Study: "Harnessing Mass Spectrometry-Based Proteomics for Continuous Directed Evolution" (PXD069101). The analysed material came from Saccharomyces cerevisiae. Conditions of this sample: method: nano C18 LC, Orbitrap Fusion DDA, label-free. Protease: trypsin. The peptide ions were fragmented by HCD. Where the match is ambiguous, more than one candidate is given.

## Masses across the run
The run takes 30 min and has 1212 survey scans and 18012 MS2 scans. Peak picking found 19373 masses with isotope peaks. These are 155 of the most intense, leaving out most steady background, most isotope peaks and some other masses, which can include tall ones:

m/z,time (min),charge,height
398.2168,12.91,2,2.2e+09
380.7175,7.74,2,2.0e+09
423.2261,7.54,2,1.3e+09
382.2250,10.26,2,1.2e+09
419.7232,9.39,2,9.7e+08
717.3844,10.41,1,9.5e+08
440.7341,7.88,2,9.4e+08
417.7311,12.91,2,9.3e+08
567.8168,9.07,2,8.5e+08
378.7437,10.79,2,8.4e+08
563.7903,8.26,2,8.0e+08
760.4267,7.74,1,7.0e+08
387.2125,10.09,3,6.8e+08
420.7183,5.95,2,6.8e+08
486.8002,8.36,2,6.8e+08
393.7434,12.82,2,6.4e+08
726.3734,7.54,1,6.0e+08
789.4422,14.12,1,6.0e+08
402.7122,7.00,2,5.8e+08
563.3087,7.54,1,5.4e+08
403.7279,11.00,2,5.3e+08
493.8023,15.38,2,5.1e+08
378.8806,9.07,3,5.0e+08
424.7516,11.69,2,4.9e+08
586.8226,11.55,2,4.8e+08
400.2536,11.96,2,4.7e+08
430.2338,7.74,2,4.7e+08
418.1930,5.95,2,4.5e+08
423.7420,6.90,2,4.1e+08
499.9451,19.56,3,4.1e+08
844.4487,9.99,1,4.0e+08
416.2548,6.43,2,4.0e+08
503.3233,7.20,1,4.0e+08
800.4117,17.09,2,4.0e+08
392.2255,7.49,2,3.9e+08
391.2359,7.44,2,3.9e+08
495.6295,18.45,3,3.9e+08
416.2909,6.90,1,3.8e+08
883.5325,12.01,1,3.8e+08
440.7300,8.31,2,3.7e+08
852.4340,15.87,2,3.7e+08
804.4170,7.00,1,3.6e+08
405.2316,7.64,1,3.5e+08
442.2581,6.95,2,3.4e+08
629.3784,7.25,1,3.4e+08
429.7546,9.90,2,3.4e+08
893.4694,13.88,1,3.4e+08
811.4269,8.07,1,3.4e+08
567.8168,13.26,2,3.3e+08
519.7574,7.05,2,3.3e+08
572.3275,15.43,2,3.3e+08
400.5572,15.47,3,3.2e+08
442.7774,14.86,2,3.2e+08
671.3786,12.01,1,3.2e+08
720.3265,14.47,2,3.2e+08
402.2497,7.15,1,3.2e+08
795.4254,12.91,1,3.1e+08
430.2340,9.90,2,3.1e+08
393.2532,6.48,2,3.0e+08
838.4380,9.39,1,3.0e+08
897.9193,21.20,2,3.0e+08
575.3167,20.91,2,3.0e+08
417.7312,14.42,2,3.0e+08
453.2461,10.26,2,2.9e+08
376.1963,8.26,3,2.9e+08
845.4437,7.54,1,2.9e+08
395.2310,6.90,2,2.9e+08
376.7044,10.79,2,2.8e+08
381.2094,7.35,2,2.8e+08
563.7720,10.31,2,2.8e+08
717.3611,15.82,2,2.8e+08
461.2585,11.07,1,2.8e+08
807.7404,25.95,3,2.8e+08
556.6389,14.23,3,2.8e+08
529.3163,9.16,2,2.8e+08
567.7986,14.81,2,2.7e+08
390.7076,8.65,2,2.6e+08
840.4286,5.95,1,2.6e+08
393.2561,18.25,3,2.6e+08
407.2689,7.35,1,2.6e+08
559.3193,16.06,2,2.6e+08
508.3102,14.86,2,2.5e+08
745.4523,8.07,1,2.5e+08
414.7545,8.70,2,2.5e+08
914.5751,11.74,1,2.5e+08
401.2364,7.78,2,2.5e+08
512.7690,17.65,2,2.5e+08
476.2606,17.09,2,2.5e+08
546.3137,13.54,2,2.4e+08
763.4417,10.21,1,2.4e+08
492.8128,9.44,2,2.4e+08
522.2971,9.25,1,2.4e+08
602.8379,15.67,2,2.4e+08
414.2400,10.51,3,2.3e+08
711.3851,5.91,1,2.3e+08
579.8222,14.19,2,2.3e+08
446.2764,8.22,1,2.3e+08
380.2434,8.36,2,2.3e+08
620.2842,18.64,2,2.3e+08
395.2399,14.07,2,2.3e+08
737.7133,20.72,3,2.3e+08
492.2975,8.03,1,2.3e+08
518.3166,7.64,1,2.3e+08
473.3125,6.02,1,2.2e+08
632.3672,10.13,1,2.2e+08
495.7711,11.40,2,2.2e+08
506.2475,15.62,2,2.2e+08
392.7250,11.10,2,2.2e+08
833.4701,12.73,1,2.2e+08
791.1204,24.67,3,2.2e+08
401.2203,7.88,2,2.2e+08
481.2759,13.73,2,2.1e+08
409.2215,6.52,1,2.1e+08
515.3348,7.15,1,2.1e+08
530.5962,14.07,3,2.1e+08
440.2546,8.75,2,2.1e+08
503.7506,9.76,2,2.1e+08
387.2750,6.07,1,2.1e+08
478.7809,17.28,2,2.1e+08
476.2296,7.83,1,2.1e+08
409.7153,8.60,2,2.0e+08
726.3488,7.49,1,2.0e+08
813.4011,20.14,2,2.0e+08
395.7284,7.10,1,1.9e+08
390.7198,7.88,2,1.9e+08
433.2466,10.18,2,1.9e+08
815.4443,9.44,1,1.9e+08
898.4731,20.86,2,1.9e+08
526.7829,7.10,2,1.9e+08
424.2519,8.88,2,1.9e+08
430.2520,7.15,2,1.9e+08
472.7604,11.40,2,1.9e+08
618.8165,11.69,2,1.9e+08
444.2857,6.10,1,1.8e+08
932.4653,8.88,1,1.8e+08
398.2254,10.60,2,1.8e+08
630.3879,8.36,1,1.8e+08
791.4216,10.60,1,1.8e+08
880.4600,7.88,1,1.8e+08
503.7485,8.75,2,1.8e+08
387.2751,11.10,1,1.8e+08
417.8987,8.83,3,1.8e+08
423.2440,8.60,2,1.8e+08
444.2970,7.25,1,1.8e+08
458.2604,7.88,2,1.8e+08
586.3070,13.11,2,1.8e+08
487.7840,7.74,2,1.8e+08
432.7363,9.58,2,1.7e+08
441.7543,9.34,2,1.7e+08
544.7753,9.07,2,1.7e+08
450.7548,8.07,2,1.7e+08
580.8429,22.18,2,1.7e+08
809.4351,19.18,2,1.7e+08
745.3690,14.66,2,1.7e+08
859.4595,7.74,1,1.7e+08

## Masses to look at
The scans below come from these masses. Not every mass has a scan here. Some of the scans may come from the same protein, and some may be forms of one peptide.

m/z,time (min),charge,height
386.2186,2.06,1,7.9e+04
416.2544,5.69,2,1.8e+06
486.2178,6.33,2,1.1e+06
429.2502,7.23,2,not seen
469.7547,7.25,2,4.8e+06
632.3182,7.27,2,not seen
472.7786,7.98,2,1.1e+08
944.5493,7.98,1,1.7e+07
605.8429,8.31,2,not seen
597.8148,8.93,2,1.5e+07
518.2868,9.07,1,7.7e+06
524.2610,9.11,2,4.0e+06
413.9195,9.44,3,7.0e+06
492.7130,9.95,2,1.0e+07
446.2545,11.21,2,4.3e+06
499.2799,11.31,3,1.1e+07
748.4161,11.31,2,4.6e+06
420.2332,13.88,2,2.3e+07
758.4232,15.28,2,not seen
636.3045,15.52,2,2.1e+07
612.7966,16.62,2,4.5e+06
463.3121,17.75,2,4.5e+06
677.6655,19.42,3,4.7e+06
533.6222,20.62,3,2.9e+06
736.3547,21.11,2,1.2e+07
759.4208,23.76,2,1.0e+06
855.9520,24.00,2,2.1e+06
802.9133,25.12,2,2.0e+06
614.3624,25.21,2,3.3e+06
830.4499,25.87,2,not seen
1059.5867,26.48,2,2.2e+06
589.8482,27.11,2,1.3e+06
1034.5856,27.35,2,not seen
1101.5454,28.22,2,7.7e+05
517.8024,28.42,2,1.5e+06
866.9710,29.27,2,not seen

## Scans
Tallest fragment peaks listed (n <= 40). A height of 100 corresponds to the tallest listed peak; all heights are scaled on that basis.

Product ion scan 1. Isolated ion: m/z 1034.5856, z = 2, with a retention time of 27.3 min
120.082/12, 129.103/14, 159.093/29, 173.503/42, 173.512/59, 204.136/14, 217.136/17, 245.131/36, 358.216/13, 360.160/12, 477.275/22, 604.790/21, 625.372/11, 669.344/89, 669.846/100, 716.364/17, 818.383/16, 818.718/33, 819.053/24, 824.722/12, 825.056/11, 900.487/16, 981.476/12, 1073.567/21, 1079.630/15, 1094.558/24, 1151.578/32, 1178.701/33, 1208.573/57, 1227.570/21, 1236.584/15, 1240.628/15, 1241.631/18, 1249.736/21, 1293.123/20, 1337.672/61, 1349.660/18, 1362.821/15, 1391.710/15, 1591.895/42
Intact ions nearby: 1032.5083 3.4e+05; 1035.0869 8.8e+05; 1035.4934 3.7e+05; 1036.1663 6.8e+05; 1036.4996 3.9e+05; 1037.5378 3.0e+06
Peaks accounted for: 477.275 [y4] | 1079.630 [b10] | 1178.701 [b11 +V] | 1249.736 [b12 +A] | 625.372 [b12^2] | 1362.821 [b13 +L] | 1591.895 [b15 +ND] | 120.082 [imm. F]
Peptide: IALSRPNVEVVALNDPFIT
ID confidence: 90%
Next best: -
From: Glyceraldehyde-3-phosphate dehydrogenase 3 (TDH3, P00359)

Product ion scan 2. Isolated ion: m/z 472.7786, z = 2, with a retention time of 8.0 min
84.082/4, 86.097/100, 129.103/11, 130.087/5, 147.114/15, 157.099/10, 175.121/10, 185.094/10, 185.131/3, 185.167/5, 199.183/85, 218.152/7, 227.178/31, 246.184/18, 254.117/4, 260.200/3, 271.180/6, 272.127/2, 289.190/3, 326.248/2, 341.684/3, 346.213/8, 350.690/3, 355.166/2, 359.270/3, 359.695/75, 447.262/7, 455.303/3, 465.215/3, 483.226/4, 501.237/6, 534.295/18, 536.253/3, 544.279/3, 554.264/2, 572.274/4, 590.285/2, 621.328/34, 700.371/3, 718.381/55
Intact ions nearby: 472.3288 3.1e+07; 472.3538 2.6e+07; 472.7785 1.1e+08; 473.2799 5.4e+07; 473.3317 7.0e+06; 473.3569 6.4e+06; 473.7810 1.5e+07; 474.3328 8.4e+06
Peaks accounted for: 147.114 [y1 +K] | 218.152 [y2 +A] | 289.190 [y3 +A] | 346.213 [y4 +G] | 447.262 [y5 +T] | 534.295 [y6 +S] | 621.328 [y7 +S] | 718.381 [y8 +P] | 359.695 [y8^2] | 227.178 [b2 +II] | 129.103 [y1-18] | 130.087 [y1-17] | 271.180 [y3-18] | 700.371 [y8-18] | 350.690 [y8-18^2] | 199.183 [a2] | 157.099 [int. PS-28] | 185.094 [int. PS] | 254.117 [int. PSS-18] | 272.127 [int. PSS] | 501.237 [int. PSSTGA] | 84.082 [imm. K-17] | 86.097 [imm. L/I]
Peptide: IIPSSTGAAK
ID confidence: 99%
Next best: -
From: Glyceraldehyde-3-phosphate dehydrogenase 3 (TDH3, P00359) (or a close relative)

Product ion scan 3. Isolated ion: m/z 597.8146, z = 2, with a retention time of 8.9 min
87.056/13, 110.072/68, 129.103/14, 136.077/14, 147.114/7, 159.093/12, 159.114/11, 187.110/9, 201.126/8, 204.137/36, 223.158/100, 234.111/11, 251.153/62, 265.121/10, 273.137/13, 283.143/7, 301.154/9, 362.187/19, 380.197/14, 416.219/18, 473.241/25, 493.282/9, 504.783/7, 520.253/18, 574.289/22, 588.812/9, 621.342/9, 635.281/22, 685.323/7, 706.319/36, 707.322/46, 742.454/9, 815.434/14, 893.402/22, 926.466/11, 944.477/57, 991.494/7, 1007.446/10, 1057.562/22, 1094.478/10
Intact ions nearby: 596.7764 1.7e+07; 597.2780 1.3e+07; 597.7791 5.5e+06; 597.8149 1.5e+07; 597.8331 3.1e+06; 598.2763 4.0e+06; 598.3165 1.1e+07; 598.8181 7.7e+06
Peaks accounted for: 147.114 [y1 +K] | 204.137 [y2 +G] | 416.219 [y4 +PD] | 473.241 [y5 +G] | 574.289 [y6 +T] | 815.434 [y8 +LQ] | 944.477 [y9 +E] | 1057.562 [y10 +I] | 251.153 [b2 +HI] | 380.197 [b3 +E] | 493.282 [b4 +L] | 621.342 [b5 +Q] | 991.494 [b9] | 129.103 [y1-18] | 187.110 [y2-17] | 301.154 [y3-18] | 685.323 [y7-17] | 926.466 [y9-18] | 362.187 [b3-18] | 223.158 [a2] | 588.812 [precursor-18^2] | 110.072 [imm. H]
Peptide: HIELQTGPDGK
ID confidence: 99%
Next best: -
From: Multifunctional protein URA2 (URA2, P07259)

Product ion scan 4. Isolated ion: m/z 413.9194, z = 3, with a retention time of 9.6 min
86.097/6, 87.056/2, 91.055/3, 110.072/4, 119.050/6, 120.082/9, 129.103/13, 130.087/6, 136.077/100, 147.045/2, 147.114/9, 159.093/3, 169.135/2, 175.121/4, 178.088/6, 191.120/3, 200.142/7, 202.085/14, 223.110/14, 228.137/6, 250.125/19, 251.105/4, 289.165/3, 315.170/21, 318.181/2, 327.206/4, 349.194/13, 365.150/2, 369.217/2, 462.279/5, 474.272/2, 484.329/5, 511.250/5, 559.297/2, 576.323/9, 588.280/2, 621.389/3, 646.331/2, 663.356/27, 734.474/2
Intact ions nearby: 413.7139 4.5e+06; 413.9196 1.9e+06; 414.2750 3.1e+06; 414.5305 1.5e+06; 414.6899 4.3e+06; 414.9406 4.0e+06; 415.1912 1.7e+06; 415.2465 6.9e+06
Peaks accounted for: 175.121 [y1 +R] | 484.329 [y4 +PLV] | 621.389 [y5 +H] | 734.474 [y6 +I] | 369.217 [b4] | 86.097 [imm. L/I] | 110.072 [imm. H]
Peptide: APVTHIHPLVR
ID confidence: 90%
Next best: -
From: Alpha-ketoglutarate-dependent sulfonate dioxygenase (JLP1, Q12358)

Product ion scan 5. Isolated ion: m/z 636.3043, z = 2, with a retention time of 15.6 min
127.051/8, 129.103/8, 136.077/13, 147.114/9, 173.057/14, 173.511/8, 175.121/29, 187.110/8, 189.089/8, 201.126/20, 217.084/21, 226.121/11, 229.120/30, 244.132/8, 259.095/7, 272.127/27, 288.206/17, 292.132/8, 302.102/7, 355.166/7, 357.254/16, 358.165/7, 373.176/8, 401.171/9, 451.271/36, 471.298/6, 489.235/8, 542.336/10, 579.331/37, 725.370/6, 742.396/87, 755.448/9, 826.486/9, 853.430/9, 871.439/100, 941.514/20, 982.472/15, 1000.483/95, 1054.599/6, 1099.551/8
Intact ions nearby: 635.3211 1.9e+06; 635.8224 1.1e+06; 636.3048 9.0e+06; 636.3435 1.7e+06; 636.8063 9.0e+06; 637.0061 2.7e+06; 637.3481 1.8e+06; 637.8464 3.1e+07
Peaks accounted for: 175.121 [y1 +R] | 288.206 [y2 +L] | 451.271 [y3 +Y] | 579.331 [y4 +Q] | 742.396 [y5 +Y] | 871.439 [y6 +E] | 1000.483 [y7 +E] | 1099.551 [y8 +V] | 173.057 [b2 +GD] | 272.127 [b3 +V] | 401.171 [b4 +E] | 725.370 [y5-17] | 853.430 [y6-18] | 982.472 [y7-18] | 244.132 [a3] | 373.176 [a4] | 201.126 [int. VE-28] | 229.120 [int. VE] | 259.095 [int. EE] | 292.132 [int. YQ] | 358.165 [int. VEE] | 136.077 [imm. Y]
Peptide: GDVEEYQYLR
ID confidence: 99%
Next best: -
From: Alpha,alpha-trehalose-phosphate synthase [UDP-forming] 56 kDa subunit (TPS1, Q00764)

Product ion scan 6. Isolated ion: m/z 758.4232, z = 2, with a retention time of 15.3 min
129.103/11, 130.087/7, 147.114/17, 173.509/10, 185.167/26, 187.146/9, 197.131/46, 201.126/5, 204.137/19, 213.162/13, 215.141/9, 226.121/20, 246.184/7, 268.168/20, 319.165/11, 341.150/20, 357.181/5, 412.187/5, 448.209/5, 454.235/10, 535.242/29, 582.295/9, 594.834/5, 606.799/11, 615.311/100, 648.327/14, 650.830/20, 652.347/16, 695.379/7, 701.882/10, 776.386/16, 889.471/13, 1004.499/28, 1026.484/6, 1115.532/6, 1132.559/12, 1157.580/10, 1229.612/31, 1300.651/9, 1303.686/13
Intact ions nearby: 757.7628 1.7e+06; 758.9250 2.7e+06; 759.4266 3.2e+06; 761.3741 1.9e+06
Peaks accounted for: 147.114 [y1 +K] | 246.184 [y2 +V] | 594.834 [y10^2] | 1303.686 [y11 +D] | 652.347 [y11^2] | 701.882 [y12^2 +V] | 213.162 [b2 +LV] | 1157.580 [b10] | 129.103 [y1-18] | 130.087 [y1-17] | 185.167 [a2]
Peptide: LVDDTNKELELVK
ID confidence: 99%
Next best: -
From: Aspartokinase (HOM3, P10869)

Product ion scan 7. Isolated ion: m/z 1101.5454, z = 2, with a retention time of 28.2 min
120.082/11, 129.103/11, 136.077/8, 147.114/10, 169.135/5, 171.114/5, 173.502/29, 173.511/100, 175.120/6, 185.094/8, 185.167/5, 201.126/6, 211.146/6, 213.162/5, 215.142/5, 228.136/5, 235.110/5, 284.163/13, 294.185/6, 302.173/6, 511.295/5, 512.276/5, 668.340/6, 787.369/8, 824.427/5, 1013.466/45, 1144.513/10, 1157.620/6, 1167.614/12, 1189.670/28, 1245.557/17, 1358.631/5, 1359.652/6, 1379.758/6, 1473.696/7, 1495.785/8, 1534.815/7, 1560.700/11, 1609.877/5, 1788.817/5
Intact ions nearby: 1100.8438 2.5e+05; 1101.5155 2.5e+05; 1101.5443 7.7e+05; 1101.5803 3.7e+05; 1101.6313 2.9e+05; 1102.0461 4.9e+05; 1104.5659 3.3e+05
Peaks accounted for: 147.114 [y1 +K] | 294.185 [y2 +F] | 787.369 [y6] | 1013.466 [y8 +PE] | 1144.513 [y9 +M] | 1245.557 [y10 +T] | 1358.631 [y11 +L] | 1560.700 [y13 +SD] | 302.173 [b3 +TTV] | 129.103 [y1-18] | 185.094 [b2-18] | 284.163 [b3-18] | 511.295 [b5-18] | 512.276 [b5-17] | 120.082 [imm. F] | 136.077 [imm. Y]
Peptide: TTVLNLSDLTMPESQDYFK
ID confidence: 99%
Next best: -
From: Bis(5'-adenosyl)-triphosphatase (HNT2, P49775)

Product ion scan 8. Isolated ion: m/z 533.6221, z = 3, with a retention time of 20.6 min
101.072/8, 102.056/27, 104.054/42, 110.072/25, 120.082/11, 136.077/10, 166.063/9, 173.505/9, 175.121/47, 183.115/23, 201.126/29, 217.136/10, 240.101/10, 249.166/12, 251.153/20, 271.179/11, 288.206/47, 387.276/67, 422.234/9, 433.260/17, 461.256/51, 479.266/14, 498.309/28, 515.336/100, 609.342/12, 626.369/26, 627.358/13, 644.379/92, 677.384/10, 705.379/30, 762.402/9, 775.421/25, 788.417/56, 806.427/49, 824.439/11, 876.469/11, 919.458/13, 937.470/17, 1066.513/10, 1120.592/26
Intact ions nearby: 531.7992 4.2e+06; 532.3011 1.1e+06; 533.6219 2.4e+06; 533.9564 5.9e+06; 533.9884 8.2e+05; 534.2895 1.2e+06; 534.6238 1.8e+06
Peaks accounted for: 175.121 [y1 +R] | 288.206 [y2 +I] | 387.276 [y3 +V] | 515.336 [y4 +Q] | 644.379 [y5 +E] | 775.421 [y6 +M] | 876.469 [y7 +T] | 1120.592 [y9 +PF] | 479.266 [b4] | 824.439 [b7 +PFT] | 271.179 [y2-17] | 498.309 [y4-17] | 626.369 [y5-18] | 627.358 [y5-17] | 461.256 [b4-18] | 705.379 [b6-18] | 806.427 [b7-18] | 937.470 [b8-18] | 1066.513 [b9-18] | 102.056 [a1] | 201.126 [a2] | 251.153 [int. IH] | 101.072 [imm. Q] | 104.054 [imm. M] | 110.072 [imm. H] | 120.082 [imm. F]
Peptide: EVIHPFTMEQVIR
ID confidence: 99%
Next best: -
From: Aspartokinase (HOM3, P10869)

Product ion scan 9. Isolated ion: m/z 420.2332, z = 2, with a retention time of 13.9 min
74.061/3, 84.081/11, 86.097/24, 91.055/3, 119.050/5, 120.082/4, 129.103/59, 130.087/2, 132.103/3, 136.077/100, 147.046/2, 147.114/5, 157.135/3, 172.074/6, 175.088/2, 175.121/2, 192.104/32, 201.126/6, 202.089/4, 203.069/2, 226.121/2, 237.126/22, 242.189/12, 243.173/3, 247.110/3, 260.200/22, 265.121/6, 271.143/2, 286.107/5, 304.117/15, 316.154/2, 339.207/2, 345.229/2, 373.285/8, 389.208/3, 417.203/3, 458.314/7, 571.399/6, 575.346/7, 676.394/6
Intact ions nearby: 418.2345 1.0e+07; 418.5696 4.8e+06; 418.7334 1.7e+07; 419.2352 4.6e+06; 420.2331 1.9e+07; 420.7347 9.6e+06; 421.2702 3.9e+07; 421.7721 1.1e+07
Peaks accounted for: 132.103 [y1 +I] | 260.200 [y2 +K] | 373.285 [y3 +L] | 575.346 [y5 +SD] | 676.394 [y6 +T] | 265.121 [b2 +YT] | 242.189 [y2-18] | 243.173 [y2-17] | 247.110 [b2-18] | 237.126 [a2] | 203.069 [int. SD] | 286.107 [int. TSD-18] | 304.117 [int. TSD] | 316.154 [int. SDL] | 417.203 [int. TSDL] | 74.061 [imm. T] | 84.081 [imm. K-17] | 86.097 [imm. L/I] | 136.077 [imm. Y]
Peptide: YTSDLKI
ID confidence: 98%
Next best: -
From: Glyceraldehyde-3-phosphate dehydrogenase 3 (TDH3, P00359) (or a close relative)

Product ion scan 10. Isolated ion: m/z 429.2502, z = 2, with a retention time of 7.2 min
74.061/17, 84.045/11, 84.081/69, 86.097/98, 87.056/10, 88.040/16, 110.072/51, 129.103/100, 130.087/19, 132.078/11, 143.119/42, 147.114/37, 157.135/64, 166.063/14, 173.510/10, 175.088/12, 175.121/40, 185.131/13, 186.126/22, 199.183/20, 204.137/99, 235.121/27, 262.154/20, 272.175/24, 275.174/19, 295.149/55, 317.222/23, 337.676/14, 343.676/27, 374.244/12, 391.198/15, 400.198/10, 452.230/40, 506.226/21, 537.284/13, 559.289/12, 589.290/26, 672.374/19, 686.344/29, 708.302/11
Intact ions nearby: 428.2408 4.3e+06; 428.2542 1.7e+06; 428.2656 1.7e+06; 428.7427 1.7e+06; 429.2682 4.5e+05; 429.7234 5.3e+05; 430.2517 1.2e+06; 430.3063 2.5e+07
Peaks accounted for: 147.114 [y1 +K] | 204.137 [y2 +G] | 275.174 [y3 +A] | 374.244 [y4 +V] | 129.103 [y1-18] | 130.087 [y1-17] | 186.126 [y2-18] | 87.056 [a1] | 84.045 [imm. Q-17] | 84.081 [imm. K-17] | 86.097 [imm. L/I]
Peptide: NQQIVAGK
ID confidence: 80%
Next best: -
From: Polyadenylate-binding protein, cytoplasmic and nuclear (PAB1, P04147), if the peptide is right

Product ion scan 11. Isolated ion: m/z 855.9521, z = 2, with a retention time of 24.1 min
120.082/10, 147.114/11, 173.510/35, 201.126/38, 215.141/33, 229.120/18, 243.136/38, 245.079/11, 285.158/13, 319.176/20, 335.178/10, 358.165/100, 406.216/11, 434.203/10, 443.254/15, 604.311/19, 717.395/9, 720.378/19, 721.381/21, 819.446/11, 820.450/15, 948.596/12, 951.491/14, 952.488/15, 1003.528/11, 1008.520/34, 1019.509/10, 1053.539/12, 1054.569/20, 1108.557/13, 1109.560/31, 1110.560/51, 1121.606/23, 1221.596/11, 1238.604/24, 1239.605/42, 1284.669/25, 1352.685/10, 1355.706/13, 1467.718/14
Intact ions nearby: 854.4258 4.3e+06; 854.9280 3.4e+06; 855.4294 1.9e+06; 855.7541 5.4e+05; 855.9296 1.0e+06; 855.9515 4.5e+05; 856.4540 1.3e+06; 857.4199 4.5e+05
Peaks accounted for: 319.176 [y3 +GSR] | 434.203 [y4 +N(+0.98)] | 604.311 [y6 +GL] | 717.395 [y7 +I] | 1008.520 [y9 +YQ] | 1121.606 [y10 +I] | 1284.669 [y11 +Y] | 1355.706 [y12 +A] | 285.158 [b3 +GLN]
Peptide: GLNAAYIYQIGLN(+0.98)GSR
ID confidence: 99%
Next best: -
From: Mitochondrial oxaloacetate transport protein (OAC1, P32332)

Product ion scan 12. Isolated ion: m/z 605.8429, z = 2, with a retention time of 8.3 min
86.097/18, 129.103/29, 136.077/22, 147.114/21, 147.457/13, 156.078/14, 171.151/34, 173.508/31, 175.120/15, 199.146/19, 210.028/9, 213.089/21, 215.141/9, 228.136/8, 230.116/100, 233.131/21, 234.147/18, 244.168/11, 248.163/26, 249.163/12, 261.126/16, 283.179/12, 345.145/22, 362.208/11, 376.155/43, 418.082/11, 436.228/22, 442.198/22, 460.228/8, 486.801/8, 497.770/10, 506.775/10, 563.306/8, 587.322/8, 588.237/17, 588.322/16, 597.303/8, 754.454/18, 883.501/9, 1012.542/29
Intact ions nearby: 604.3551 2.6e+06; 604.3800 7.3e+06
Peaks accounted for: 147.114 [y1 +K] | 244.168 [y2 +P] | 754.454 [y7] | 883.501 [y8 +E] | 1012.542 [y9 +E] | 506.775 [y9^2] | 199.146 [b2 +VV] | 129.103 [y1-18] | 497.770 [y9-18^2] | 171.151 [a2] | 86.097 [imm. L/I]
Peptide: VVEEGPIDKPK
ID confidence: 99%
Next best: -
From: Glycylpeptide N-tetradecanoyltransferase (NMT1, P14743)

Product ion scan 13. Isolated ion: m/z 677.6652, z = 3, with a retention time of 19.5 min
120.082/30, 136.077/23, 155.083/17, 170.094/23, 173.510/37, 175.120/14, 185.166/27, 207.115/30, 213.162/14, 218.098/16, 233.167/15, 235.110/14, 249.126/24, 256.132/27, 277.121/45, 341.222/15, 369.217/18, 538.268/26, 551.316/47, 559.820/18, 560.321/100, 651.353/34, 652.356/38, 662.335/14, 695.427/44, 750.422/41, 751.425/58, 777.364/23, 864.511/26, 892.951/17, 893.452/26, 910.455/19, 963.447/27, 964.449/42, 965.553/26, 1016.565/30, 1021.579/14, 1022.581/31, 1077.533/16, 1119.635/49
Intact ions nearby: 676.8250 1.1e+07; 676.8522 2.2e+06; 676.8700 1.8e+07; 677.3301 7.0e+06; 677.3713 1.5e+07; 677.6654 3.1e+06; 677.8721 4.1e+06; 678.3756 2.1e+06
Peaks accounted for: -
Peptide: no reliable match

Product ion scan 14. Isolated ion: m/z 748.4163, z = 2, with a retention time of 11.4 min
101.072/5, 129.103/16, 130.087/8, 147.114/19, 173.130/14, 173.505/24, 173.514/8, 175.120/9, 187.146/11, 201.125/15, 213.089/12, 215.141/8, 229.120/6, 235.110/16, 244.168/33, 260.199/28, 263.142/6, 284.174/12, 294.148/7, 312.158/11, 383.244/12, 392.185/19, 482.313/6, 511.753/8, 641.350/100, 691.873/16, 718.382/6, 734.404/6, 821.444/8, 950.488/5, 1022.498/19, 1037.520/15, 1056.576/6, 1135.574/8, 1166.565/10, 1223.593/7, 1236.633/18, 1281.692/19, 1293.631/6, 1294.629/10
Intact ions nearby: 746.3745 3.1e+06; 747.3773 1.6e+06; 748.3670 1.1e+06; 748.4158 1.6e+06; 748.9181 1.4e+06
Peaks accounted for: 147.114 [y1 +K] | 260.199 [y2 +L] | 1056.576 [y9] | 1281.692 [y11 +PQ] | 641.350 [y11^2] | 691.873 [y12^2 +T] | 215.141 [b2 +IT] | 1236.633 [b11] | 129.103 [y1-18] | 130.087 [y1-17] | 187.146 [a2] | 201.125 [int. VE-28] | 229.120 [int. VE] | 101.072 [imm. Q]
Peptide: ITPQAERPVEDLK
ID confidence: 90%
Next best: -
From: Alpha-ketoglutarate-dependent sulfonate dioxygenase (JLP1, Q12358)

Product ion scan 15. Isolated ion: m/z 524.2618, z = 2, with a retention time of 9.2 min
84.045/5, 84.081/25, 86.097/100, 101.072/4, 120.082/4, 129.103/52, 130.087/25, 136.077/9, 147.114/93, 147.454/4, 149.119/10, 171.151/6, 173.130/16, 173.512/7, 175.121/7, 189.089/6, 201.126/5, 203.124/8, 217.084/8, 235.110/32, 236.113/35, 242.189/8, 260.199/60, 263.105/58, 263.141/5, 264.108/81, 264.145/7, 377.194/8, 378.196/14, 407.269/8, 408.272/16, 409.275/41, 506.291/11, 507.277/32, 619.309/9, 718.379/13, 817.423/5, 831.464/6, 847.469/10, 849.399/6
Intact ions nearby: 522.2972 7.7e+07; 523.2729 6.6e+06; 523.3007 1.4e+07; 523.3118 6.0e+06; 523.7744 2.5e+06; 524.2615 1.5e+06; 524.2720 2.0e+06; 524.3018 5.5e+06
Peaks accounted for: 175.121 [y1 +R] | 619.309 [y5] | 718.379 [y6 +V] | 84.045 [imm. E-18] | 86.097 [imm. L/I] | 101.072 [imm. Q]
Peptide: SGGQVSDELR
ID confidence: 90%
Next best: -
From: Nuclear cap-binding protein subunit 2 (CBC2, Q08920)

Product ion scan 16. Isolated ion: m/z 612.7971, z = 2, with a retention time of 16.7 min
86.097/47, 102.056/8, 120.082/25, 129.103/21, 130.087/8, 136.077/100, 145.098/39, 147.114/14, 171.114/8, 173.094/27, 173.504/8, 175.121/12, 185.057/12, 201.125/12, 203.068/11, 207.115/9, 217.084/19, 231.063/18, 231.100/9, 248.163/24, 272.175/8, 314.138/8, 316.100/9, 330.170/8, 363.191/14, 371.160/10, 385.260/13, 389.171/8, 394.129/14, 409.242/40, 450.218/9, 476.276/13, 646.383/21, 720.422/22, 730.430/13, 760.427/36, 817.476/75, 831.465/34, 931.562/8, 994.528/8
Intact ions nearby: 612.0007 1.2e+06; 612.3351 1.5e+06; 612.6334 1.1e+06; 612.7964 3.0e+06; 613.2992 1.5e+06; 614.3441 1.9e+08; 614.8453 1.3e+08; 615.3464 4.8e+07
Peaks accounted for: 147.114 [y1 +K] | 248.163 [y2 +T] | 363.191 [y3 +D] | 476.276 [y4 +L] | 646.383 [y6 +GL] | 760.427 [y7 +N] | 831.465 [y8 +A] | 994.528 [y9 +Y] | 231.063 [b2 +DD] | 394.129 [b3 +Y] | 129.103 [y1-18] | 130.087 [y1-17] | 203.068 [a2] | 171.114 [int. GL] | 217.084 [int. DT] | 330.170 [int. LDT] | 86.097 [imm. L/I] | 136.077 [imm. Y]
Peptide: DDYANGLLDTK
ID confidence: 99%
Next best: -
From: Reduced viability upon starvation protein 161 (RVS161, P25343)

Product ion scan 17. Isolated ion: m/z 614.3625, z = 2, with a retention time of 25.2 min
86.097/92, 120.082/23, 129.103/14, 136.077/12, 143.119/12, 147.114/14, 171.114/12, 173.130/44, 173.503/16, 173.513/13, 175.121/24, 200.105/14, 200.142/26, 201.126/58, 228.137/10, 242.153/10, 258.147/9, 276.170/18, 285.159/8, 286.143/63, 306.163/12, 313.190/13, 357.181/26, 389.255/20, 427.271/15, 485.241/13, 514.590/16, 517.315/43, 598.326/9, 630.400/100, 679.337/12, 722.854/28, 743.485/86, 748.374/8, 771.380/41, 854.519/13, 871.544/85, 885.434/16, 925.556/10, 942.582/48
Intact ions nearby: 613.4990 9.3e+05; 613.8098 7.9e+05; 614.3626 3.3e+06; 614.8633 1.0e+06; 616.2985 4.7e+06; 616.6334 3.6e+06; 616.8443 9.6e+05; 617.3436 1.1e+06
Peaks accounted for: 175.121 [y1 +R] | 276.170 [y2 +T] | 389.255 [y3 +L] | 517.315 [y4 +Q] | 630.400 [y5 +L] | 743.485 [y6 +I] | 871.544 [y7 +Q] | 942.582 [y8 +A] | 286.143 [b3 +GDL] | 357.181 [b4 +A] | 485.241 [b5 +Q] | 598.326 [b6 +I] | 854.519 [y7-17] | 427.271 [y7-18^2] | 925.556 [y8-17] | 258.147 [a3] | 200.105 [int. AQ] | 242.153 [int. QI] | 313.190 [int. LAQ] | 86.097 [imm. L/I]
Peptide: GDLAQILQLTR
ID confidence: 99%
Next best: -
From: Aldehyde dehydrogenase [NAD(P)+] 1 (ALD2, P47771)

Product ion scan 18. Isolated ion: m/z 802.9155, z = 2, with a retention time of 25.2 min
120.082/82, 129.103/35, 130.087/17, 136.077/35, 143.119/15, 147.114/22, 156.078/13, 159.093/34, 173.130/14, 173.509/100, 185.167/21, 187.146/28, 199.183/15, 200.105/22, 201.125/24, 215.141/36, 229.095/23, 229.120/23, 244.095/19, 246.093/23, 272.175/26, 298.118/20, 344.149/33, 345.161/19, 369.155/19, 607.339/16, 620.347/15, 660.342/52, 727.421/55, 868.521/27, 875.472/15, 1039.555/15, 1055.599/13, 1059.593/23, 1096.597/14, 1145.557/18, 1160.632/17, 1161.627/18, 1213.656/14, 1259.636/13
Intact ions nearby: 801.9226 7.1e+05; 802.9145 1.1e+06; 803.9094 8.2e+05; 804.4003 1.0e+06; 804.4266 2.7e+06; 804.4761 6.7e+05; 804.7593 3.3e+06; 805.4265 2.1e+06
Peaks accounted for: 156.078 [y1 +H] | 727.421 [y6] | 1055.599 [y9 +NTI] | 229.095 [b2 +NN] | 298.118 [b3-18] | 369.155 [b4-18] | 120.082 [imm. F] | 136.077 [imm. Y]
Peptide: NNSAYNTIPIFTLH
ID confidence: 45%
Next best: -
From: Phosphoserine aminotransferase (SER1, P33330), if the peptide is right

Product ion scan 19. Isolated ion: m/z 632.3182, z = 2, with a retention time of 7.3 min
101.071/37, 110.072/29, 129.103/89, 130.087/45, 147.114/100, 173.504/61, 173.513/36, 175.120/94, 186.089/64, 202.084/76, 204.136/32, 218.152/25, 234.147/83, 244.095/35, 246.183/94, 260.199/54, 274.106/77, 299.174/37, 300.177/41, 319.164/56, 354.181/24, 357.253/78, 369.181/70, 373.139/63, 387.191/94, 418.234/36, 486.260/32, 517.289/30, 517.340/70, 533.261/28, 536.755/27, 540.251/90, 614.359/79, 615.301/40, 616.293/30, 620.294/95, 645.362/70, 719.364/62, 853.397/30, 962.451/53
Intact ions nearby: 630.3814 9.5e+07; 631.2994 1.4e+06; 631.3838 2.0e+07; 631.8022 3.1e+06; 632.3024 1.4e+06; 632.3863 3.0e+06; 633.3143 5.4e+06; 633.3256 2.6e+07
Peaks accounted for: 147.114 [y1 +K] | 234.147 [y2 +S] | 645.362 [y6] | 129.103 [y1-18] | 130.087 [y1-17]
Peptide: TTNTNSPNSISK
ID confidence: 90%
Next best: -
From: Inhibitory regulator protein IRA1 (IRA1, P18963)

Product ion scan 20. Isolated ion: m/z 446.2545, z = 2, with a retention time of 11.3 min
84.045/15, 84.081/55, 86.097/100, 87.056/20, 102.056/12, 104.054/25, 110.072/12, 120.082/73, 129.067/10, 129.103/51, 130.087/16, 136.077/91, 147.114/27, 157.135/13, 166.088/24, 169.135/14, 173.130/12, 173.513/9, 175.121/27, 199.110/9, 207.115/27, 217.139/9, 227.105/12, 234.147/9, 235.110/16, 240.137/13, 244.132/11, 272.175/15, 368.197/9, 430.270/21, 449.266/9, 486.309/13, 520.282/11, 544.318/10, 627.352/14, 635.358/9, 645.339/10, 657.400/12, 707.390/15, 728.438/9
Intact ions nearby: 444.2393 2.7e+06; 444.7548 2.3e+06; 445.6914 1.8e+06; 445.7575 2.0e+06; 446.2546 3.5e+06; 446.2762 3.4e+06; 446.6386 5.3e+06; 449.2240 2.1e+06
Peaks accounted for: 147.114 [y1 +K] | 234.147 [y2 +S] | 430.270 [y4 +PV] | 544.318 [y5 +N] | 657.400 [y6 +L] | 728.438 [y7 +A] | 235.110 [b2 +YA] | 129.103 [y1-18] | 130.087 [y1-17] | 207.115 [a2] | 84.081 [imm. K-17] | 86.097 [imm. L/I] | 87.056 [imm. N] | 136.077 [imm. Y]
Peptide: YALNPVSK
ID confidence: 99%
Next best: -
From: Multifunctional protein URA2 (URA2, P07259)

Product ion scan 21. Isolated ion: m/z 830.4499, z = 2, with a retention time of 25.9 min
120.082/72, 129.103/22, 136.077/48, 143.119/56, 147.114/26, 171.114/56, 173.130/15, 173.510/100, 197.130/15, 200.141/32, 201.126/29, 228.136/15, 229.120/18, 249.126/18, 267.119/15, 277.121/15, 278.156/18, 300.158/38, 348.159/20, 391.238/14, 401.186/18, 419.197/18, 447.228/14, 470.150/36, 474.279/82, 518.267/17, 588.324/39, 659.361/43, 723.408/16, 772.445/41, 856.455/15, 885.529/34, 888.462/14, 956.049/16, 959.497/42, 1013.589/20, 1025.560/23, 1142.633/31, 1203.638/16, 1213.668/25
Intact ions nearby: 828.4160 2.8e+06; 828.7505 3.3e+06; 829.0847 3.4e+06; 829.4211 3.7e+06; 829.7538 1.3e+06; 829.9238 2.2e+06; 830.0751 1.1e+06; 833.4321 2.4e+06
Peaks accounted for: 147.114 [y1 +K] | 278.156 [y2 +M] | 474.279 [y4 +PV] | 588.324 [y5 +N] | 659.361 [y6 +A] | 772.445 [y7 +L] | 885.529 [y8 +L] | 1013.589 [y9 +Q] | 1142.633 [y10 +E] | 1213.668 [y11 +A] | 171.114 [b2 +AV] | 300.158 [b3 +E] | 447.228 [b4 +F] | 518.267 [b5 +A] | 888.462 [b8 +EQL] | 129.103 [y1-18] | 143.119 [a2] | 197.130 [int. PV] | 201.126 [int. VE-28] | 229.120 [int. VE] | 249.126 [int. EF-28] | 277.121 [int. EF] | 348.159 [int. EFA] | 120.082 [imm. F]
Peptide: AVEFAEQLLANPVMK
ID confidence: 99%
Next best: -
From: Aminomethyltransferase, mitochondrial (GCV1, P48015)

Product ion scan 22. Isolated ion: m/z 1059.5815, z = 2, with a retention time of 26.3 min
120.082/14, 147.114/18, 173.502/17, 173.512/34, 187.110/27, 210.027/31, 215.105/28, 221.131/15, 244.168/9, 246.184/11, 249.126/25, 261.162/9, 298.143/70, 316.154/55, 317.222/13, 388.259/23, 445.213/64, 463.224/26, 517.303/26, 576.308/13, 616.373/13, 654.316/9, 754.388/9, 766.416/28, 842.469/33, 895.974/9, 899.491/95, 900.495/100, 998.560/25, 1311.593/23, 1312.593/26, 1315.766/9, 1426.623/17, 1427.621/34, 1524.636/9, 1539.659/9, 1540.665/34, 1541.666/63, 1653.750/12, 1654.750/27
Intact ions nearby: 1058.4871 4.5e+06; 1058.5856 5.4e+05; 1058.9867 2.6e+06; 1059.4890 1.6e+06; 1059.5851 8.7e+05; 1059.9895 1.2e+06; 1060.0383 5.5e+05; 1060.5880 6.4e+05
Peaks accounted for: 766.416 [y7] | 895.974 [y17^2]
Peptide: ITIPIETANANTIPLSELAH
ID confidence: 55%
Next best: IPISSNNKNKIFSLAETNK (confidence 5%)
From: Eukaryotic translation initiation factor 4B (TIF3, P34167), if the peptide is right

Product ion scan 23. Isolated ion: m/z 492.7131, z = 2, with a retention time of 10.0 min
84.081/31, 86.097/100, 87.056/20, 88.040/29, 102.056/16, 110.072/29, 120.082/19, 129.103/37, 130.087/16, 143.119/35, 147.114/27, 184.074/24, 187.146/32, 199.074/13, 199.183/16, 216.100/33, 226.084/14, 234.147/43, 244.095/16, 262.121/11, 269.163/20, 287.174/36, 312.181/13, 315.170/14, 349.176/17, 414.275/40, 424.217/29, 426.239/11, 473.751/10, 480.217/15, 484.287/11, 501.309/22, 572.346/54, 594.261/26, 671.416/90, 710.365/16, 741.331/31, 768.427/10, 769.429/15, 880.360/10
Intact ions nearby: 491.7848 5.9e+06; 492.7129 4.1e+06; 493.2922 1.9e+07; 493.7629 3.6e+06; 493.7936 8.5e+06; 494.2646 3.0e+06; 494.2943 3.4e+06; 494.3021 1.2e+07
Peaks accounted for: 147.114 [y1 +K] | 234.147 [y2 +S] | 349.176 [y3 +D] | 480.217 [y4 +M] | 594.261 [y5 +N] | 741.331 [y6 +F] | 244.095 [b2 +NE] | 129.103 [y1-18] | 130.087 [y1-17] | 226.084 [b2-18] | 87.056 [a1] | 216.100 [a2] | 84.081 [imm. K-17] | 88.040 [imm. D] | 102.056 [imm. E] | 120.082 [imm. F]
Peptide: NEFNMDSK
ID confidence: 99%
Next best: -
From: GTP-binding protein YPT31/YPT8 (YPT31, P38555)

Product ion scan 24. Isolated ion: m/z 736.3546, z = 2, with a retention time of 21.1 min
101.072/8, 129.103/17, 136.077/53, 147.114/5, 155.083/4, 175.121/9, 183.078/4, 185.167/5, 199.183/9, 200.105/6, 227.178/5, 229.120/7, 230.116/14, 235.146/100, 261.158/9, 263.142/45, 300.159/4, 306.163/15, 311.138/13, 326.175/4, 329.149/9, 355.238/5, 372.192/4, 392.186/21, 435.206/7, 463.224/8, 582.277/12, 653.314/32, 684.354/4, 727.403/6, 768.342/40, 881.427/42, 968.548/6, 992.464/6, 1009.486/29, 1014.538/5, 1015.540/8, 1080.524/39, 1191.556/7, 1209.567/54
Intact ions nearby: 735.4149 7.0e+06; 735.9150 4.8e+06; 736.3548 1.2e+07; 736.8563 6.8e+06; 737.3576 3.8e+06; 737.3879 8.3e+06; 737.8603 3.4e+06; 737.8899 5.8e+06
Peaks accounted for: 175.121 [y1 +R] | 306.163 [y2 +M] | 435.206 [y3 +E] | 582.277 [y4 +F] | 653.314 [y5 +A] | 768.342 [y6 +D] | 881.427 [y7 +L] | 1009.486 [y8 +Q] | 1080.524 [y9 +A] | 1209.567 [y10 +E] | 263.142 [b2 +YV] | 392.186 [b3 +E] | 463.224 [b4 +A] | 992.464 [y8-17] | 1191.556 [y10-18] | 235.146 [a2] | 200.105 [int. AQ] | 229.120 [int. VE] | 300.159 [int. VEA] | 311.138 [int. EAQ-18] | 329.149 [int. EAQ] | 101.072 [imm. Q] | 136.077 [imm. Y]
Peptide: YVEAQLDAFEMR
ID confidence: 99%
Next best: -
From: Glucan 1,3-beta-glucosidase I/II (EXG1, P23776)

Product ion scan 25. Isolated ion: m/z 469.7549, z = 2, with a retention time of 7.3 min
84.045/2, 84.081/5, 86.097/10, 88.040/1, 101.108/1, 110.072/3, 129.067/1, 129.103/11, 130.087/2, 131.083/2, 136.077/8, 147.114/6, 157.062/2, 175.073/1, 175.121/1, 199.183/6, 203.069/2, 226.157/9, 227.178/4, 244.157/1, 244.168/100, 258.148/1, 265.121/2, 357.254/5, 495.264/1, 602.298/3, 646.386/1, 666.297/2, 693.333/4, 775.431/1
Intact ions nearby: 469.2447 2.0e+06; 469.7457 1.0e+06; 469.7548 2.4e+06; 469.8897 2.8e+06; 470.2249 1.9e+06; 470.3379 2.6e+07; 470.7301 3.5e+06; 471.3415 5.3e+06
Peaks accounted for: 147.114 [y1 +K] | 646.386 [y5] | 775.431 [y6 +E] | 129.103 [y1-18] | 130.087 [y1-17] | 258.148 [y2-18] | 265.121 [a2] | 84.045 [imm. E-18] | 84.081 [imm. K-17] | 86.097 [imm. L/I] | 101.108 [imm. K] | 136.077 [imm. Y]
Peptide: YEELKEK
ID confidence: 60%
Next best: -
From: Tropomyosin-1 (TPM1, P17536) (or a close relative), if the peptide is right

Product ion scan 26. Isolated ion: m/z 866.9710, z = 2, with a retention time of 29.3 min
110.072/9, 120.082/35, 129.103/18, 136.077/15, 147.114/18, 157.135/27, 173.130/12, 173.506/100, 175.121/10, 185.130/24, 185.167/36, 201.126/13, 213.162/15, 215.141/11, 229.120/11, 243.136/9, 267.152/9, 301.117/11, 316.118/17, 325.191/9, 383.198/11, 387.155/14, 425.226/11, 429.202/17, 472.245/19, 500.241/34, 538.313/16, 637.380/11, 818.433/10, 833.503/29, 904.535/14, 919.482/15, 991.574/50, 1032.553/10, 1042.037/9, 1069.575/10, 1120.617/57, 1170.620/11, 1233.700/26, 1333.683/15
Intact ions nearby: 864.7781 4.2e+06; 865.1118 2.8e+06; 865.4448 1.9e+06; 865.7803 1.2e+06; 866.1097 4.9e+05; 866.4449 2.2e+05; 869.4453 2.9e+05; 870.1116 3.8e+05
Peaks accounted for: 147.114 [y1 +K] | 425.226 [y3 +FM] | 538.313 [y4 +L] | 637.380 [y5 +V] | 833.503 [y7 +PV] | 904.535 [y8 +A] | 991.574 [y9 +S] | 1120.617 [y10 +E] | 1233.700 [y11 +I] | 185.130 [b2 +AI] | 429.202 [b4 +ED] | 500.241 [b5 +A] | 129.103 [y1-18] | 157.135 [a2] | 472.245 [a5] | 185.167 [int. VL-28] | 213.162 [int. VL] | 215.141 [int. IE-28] | 243.136 [int. IE] | 316.118 [int. EDA] | 120.082 [imm. F]
Peptide: AIEDAIESAPVVLFMK
ID confidence: 99%
Next best: -
From: Monothiol glutaredoxin-5, mitochondrial (GRX5, Q02784)

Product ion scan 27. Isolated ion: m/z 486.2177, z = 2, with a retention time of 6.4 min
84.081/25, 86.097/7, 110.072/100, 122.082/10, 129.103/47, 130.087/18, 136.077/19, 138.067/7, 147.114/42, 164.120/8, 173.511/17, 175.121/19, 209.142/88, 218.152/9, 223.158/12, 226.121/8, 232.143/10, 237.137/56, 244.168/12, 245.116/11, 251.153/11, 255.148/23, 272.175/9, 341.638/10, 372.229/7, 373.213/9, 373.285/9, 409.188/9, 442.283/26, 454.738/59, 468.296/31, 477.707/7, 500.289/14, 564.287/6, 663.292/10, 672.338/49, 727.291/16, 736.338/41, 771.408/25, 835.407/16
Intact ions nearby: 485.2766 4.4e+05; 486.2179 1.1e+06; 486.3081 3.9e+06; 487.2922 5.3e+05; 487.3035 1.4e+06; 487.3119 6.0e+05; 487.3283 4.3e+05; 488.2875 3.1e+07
Peaks accounted for: 147.114 [y1 +K] | 218.152 [y2 +A] | 129.103 [y1-18] | 130.087 [y1-17] | 477.707 [precursor-17^2] | 84.081 [imm. K-17] | 110.072 [imm. H]
Peptide: C(+57.02)GGPNHMAK
ID confidence: 90%
Next best: -
From: Zinc finger protein GIS2 (GIS2, P53849)

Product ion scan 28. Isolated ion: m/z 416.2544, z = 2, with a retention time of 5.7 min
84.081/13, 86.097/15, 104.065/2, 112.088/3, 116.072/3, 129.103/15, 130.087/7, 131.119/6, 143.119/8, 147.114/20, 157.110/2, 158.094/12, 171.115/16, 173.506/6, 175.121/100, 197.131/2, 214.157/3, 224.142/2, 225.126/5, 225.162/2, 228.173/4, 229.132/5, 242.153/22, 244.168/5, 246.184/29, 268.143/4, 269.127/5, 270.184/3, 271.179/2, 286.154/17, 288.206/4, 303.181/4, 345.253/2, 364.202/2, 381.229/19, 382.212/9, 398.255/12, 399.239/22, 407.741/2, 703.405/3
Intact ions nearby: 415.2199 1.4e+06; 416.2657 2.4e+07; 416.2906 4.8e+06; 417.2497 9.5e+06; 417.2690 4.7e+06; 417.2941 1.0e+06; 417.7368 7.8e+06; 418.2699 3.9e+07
Peaks accounted for: 147.114 [y1 +K] | 246.184 [y2 +V] | 345.253 [y3 +V] | 703.405 [y6 +KDD] | 129.103 [y1-18] | 130.087 [y1-17] | 228.173 [y2-18] | 407.741 [precursor-17^2] | 84.081 [imm. K-17]
Peptide: KKDDVVK
ID confidence: 98%
Next best: -
From: V-type proton ATPase subunit G (VMA10, P48836)

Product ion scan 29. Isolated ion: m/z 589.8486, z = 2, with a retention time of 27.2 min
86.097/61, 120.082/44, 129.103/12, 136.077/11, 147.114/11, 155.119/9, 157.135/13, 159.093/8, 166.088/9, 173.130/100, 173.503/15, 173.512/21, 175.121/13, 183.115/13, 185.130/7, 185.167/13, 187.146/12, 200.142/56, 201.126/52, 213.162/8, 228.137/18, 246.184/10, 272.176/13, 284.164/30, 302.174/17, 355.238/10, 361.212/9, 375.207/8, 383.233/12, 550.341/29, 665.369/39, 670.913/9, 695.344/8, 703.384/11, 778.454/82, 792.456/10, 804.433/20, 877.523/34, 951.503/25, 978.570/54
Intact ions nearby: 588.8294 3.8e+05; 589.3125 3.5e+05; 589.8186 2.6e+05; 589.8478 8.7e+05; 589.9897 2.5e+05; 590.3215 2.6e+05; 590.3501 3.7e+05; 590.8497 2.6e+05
Peaks accounted for: 175.121 [y1 +R] | 550.341 [y4 +YLV] | 665.369 [y5 +D] | 778.454 [y6 +L] | 877.523 [y7 +V] | 978.570 [y8 +T] | 201.126 [b2 +SL] | 302.174 [b3 +T] | 183.115 [b2-18] | 284.164 [b3-18] | 383.233 [b4-18] | 173.130 [a2] | 185.167 [int. VL-28] | 213.162 [int. VL] | 86.097 [imm. L/I] | 136.077 [imm. Y]
Peptide: SLTVLDYLVR
ID confidence: 99%
Next best: -
From: Epsin-2 (ENT2, Q05785)

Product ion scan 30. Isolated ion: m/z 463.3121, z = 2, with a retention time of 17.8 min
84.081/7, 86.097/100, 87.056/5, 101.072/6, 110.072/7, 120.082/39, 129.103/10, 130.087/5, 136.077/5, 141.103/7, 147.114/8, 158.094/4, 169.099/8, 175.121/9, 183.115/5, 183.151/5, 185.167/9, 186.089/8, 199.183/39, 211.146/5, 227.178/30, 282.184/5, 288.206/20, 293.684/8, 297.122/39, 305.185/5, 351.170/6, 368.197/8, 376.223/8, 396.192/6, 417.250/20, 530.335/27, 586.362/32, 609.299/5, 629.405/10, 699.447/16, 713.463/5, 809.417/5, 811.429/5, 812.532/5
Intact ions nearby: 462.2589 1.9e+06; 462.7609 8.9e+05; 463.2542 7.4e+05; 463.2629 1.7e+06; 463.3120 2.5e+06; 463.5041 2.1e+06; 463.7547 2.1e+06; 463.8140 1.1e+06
Peaks accounted for: 147.114 [y1 +K] | 305.185 [y3 +SA] | 376.223 [y4 +A] | 586.362 [y6 +PI] | 293.684 [y6^2] | 699.447 [y7 +L] | 812.532 [y8 +L] | 227.178 [b2 +IL] | 129.103 [y1-18] | 130.087 [y1-17] | 199.183 [a2] | 183.151 [int. LP-28] | 211.146 [int. LP] | 282.184 [int. PIA] | 84.081 [imm. K-17] | 86.097 [imm. L/I]
Peptide: ILLPIASAK
ID confidence: 99%
Next best: -
From: Protein HGH1 (HGH1, P48362)

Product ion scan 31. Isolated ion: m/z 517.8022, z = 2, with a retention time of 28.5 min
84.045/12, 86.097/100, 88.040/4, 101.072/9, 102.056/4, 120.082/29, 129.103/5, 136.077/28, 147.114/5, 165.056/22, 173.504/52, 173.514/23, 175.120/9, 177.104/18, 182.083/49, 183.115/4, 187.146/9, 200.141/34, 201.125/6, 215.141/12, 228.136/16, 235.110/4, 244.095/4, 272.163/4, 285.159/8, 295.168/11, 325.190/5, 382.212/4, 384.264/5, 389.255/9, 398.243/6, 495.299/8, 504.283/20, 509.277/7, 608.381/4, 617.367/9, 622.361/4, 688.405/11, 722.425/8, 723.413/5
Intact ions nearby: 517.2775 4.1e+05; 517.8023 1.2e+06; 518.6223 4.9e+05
Peaks accounted for: 182.083 [y1 +Y] | 295.168 [y2 +L] | 228.136 [b2 +NI] | 285.159 [b3 +G] | 398.243 [b4 +L] | 509.277 [b6-17] | 622.361 [b7-17] | 722.425 [b8-18] | 723.413 [b8-17] | 200.141 [a2] | 187.146 [int. LT-28] | 215.141 [int. LT] | 272.163 [int. GLT] | 86.097 [imm. L/I] | 136.077 [imm. Y]
Peptide: NIGLAGLTLY
ID confidence: 99%
Next best: -
From: Phosphoserine aminotransferase (SER1, P33330)

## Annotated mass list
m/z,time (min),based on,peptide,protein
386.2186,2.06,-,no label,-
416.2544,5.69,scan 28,KKDDVVK,VMA10
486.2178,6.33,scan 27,C(+57.02)GGPNHMAK,GIS2
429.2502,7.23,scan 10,NQQIVAGK (uncertain),"PAB1, if the peptide is right"
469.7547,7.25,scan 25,YEELKEK (uncertain),"TPM1 (or a close relative), if the peptide is right"
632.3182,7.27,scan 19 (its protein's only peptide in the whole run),TTNTNSPNSISK,IRA1 (rests on one peptide)
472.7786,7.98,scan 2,IIPSSTGAAK,TDH3 (or a close relative)
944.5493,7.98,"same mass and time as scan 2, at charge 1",IIPSSTGAAK,TDH3 (or a close relative)
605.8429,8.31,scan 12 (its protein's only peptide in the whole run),VVEEGPIDKPK,NMT1 (rests on one peptide)
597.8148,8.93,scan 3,HIELQTGPDGK,URA2
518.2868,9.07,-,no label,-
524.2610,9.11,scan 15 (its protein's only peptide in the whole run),SGGQVSDELR,CBC2 (rests on one peptide)
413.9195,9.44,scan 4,APVTHIHPLVR,JLP1
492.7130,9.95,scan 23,NEFNMDSK,YPT31
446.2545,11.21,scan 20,YALNPVSK,URA2
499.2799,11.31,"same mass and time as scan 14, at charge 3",ITPQAERPVEDLK,JLP1
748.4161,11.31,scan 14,ITPQAERPVEDLK,JLP1
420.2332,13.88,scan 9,YTSDLKI,TDH3 (or a close relative)
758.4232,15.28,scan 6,LVDDTNKELELVK,HOM3
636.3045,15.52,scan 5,GDVEEYQYLR,TPS1
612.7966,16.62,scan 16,DDYANGLLDTK,RVS161
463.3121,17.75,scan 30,ILLPIASAK,HGH1
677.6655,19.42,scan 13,no label,-
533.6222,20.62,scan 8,EVIHPFTMEQVIR,HOM3
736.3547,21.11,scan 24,YVEAQLDAFEMR,EXG1
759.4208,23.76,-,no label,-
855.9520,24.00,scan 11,GLNAAYIYQIGLN(+0.98)GSR,OAC1
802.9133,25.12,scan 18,NNSAYNTIPIFTLH (only a guess),"SER1, if the peptide is right"
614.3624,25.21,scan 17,GDLAQILQLTR,ALD2
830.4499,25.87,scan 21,AVEFAEQLLANPVMK,GCV1
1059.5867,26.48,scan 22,ITIPIETANANTIPLSELAH (uncertain),"TIF3, if the peptide is right"
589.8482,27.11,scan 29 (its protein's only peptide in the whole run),SLTVLDYLVR,ENT2 (rests on one peptide)
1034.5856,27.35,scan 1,IALSRPNVEVVALNDPFIT,TDH3
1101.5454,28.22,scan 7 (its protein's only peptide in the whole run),TTVLNLSDLTMPESQDYFK,HNT2 (rests on one peptide)
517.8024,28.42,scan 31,NIGLAGLTLY,SER1
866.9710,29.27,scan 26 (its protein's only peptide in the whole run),AIEDAIESAPVVLFMK,GRX5 (rests on one peptide)

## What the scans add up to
- Scans 1, 2 and 9: 3 peptides of Glyceraldehyde-3-phosphate dehydrogenase 3 (TDH3, P00359). These scans cover residues 19-37, 138-144 and 204-213 of its 332 residues. 2 of the peptides could also come from a close relative.
- Scans 3 and 20: 2 peptides of Multifunctional protein URA2 (URA2, P07259). These scans cover residues 215-225 and 712-719 of its 2214 residues.
- Scans 4 and 14: 2 peptides of Alpha-ketoglutarate-dependent sulfonate dioxygenase (JLP1, Q12358). These scans cover residues 291-301 and 384-396 of its 412 residues.
- Scans 6 and 8: 2 peptides of Aspartokinase (HOM3, P10869). These scans cover residues 110-122 and 289-301 of its 527 residues.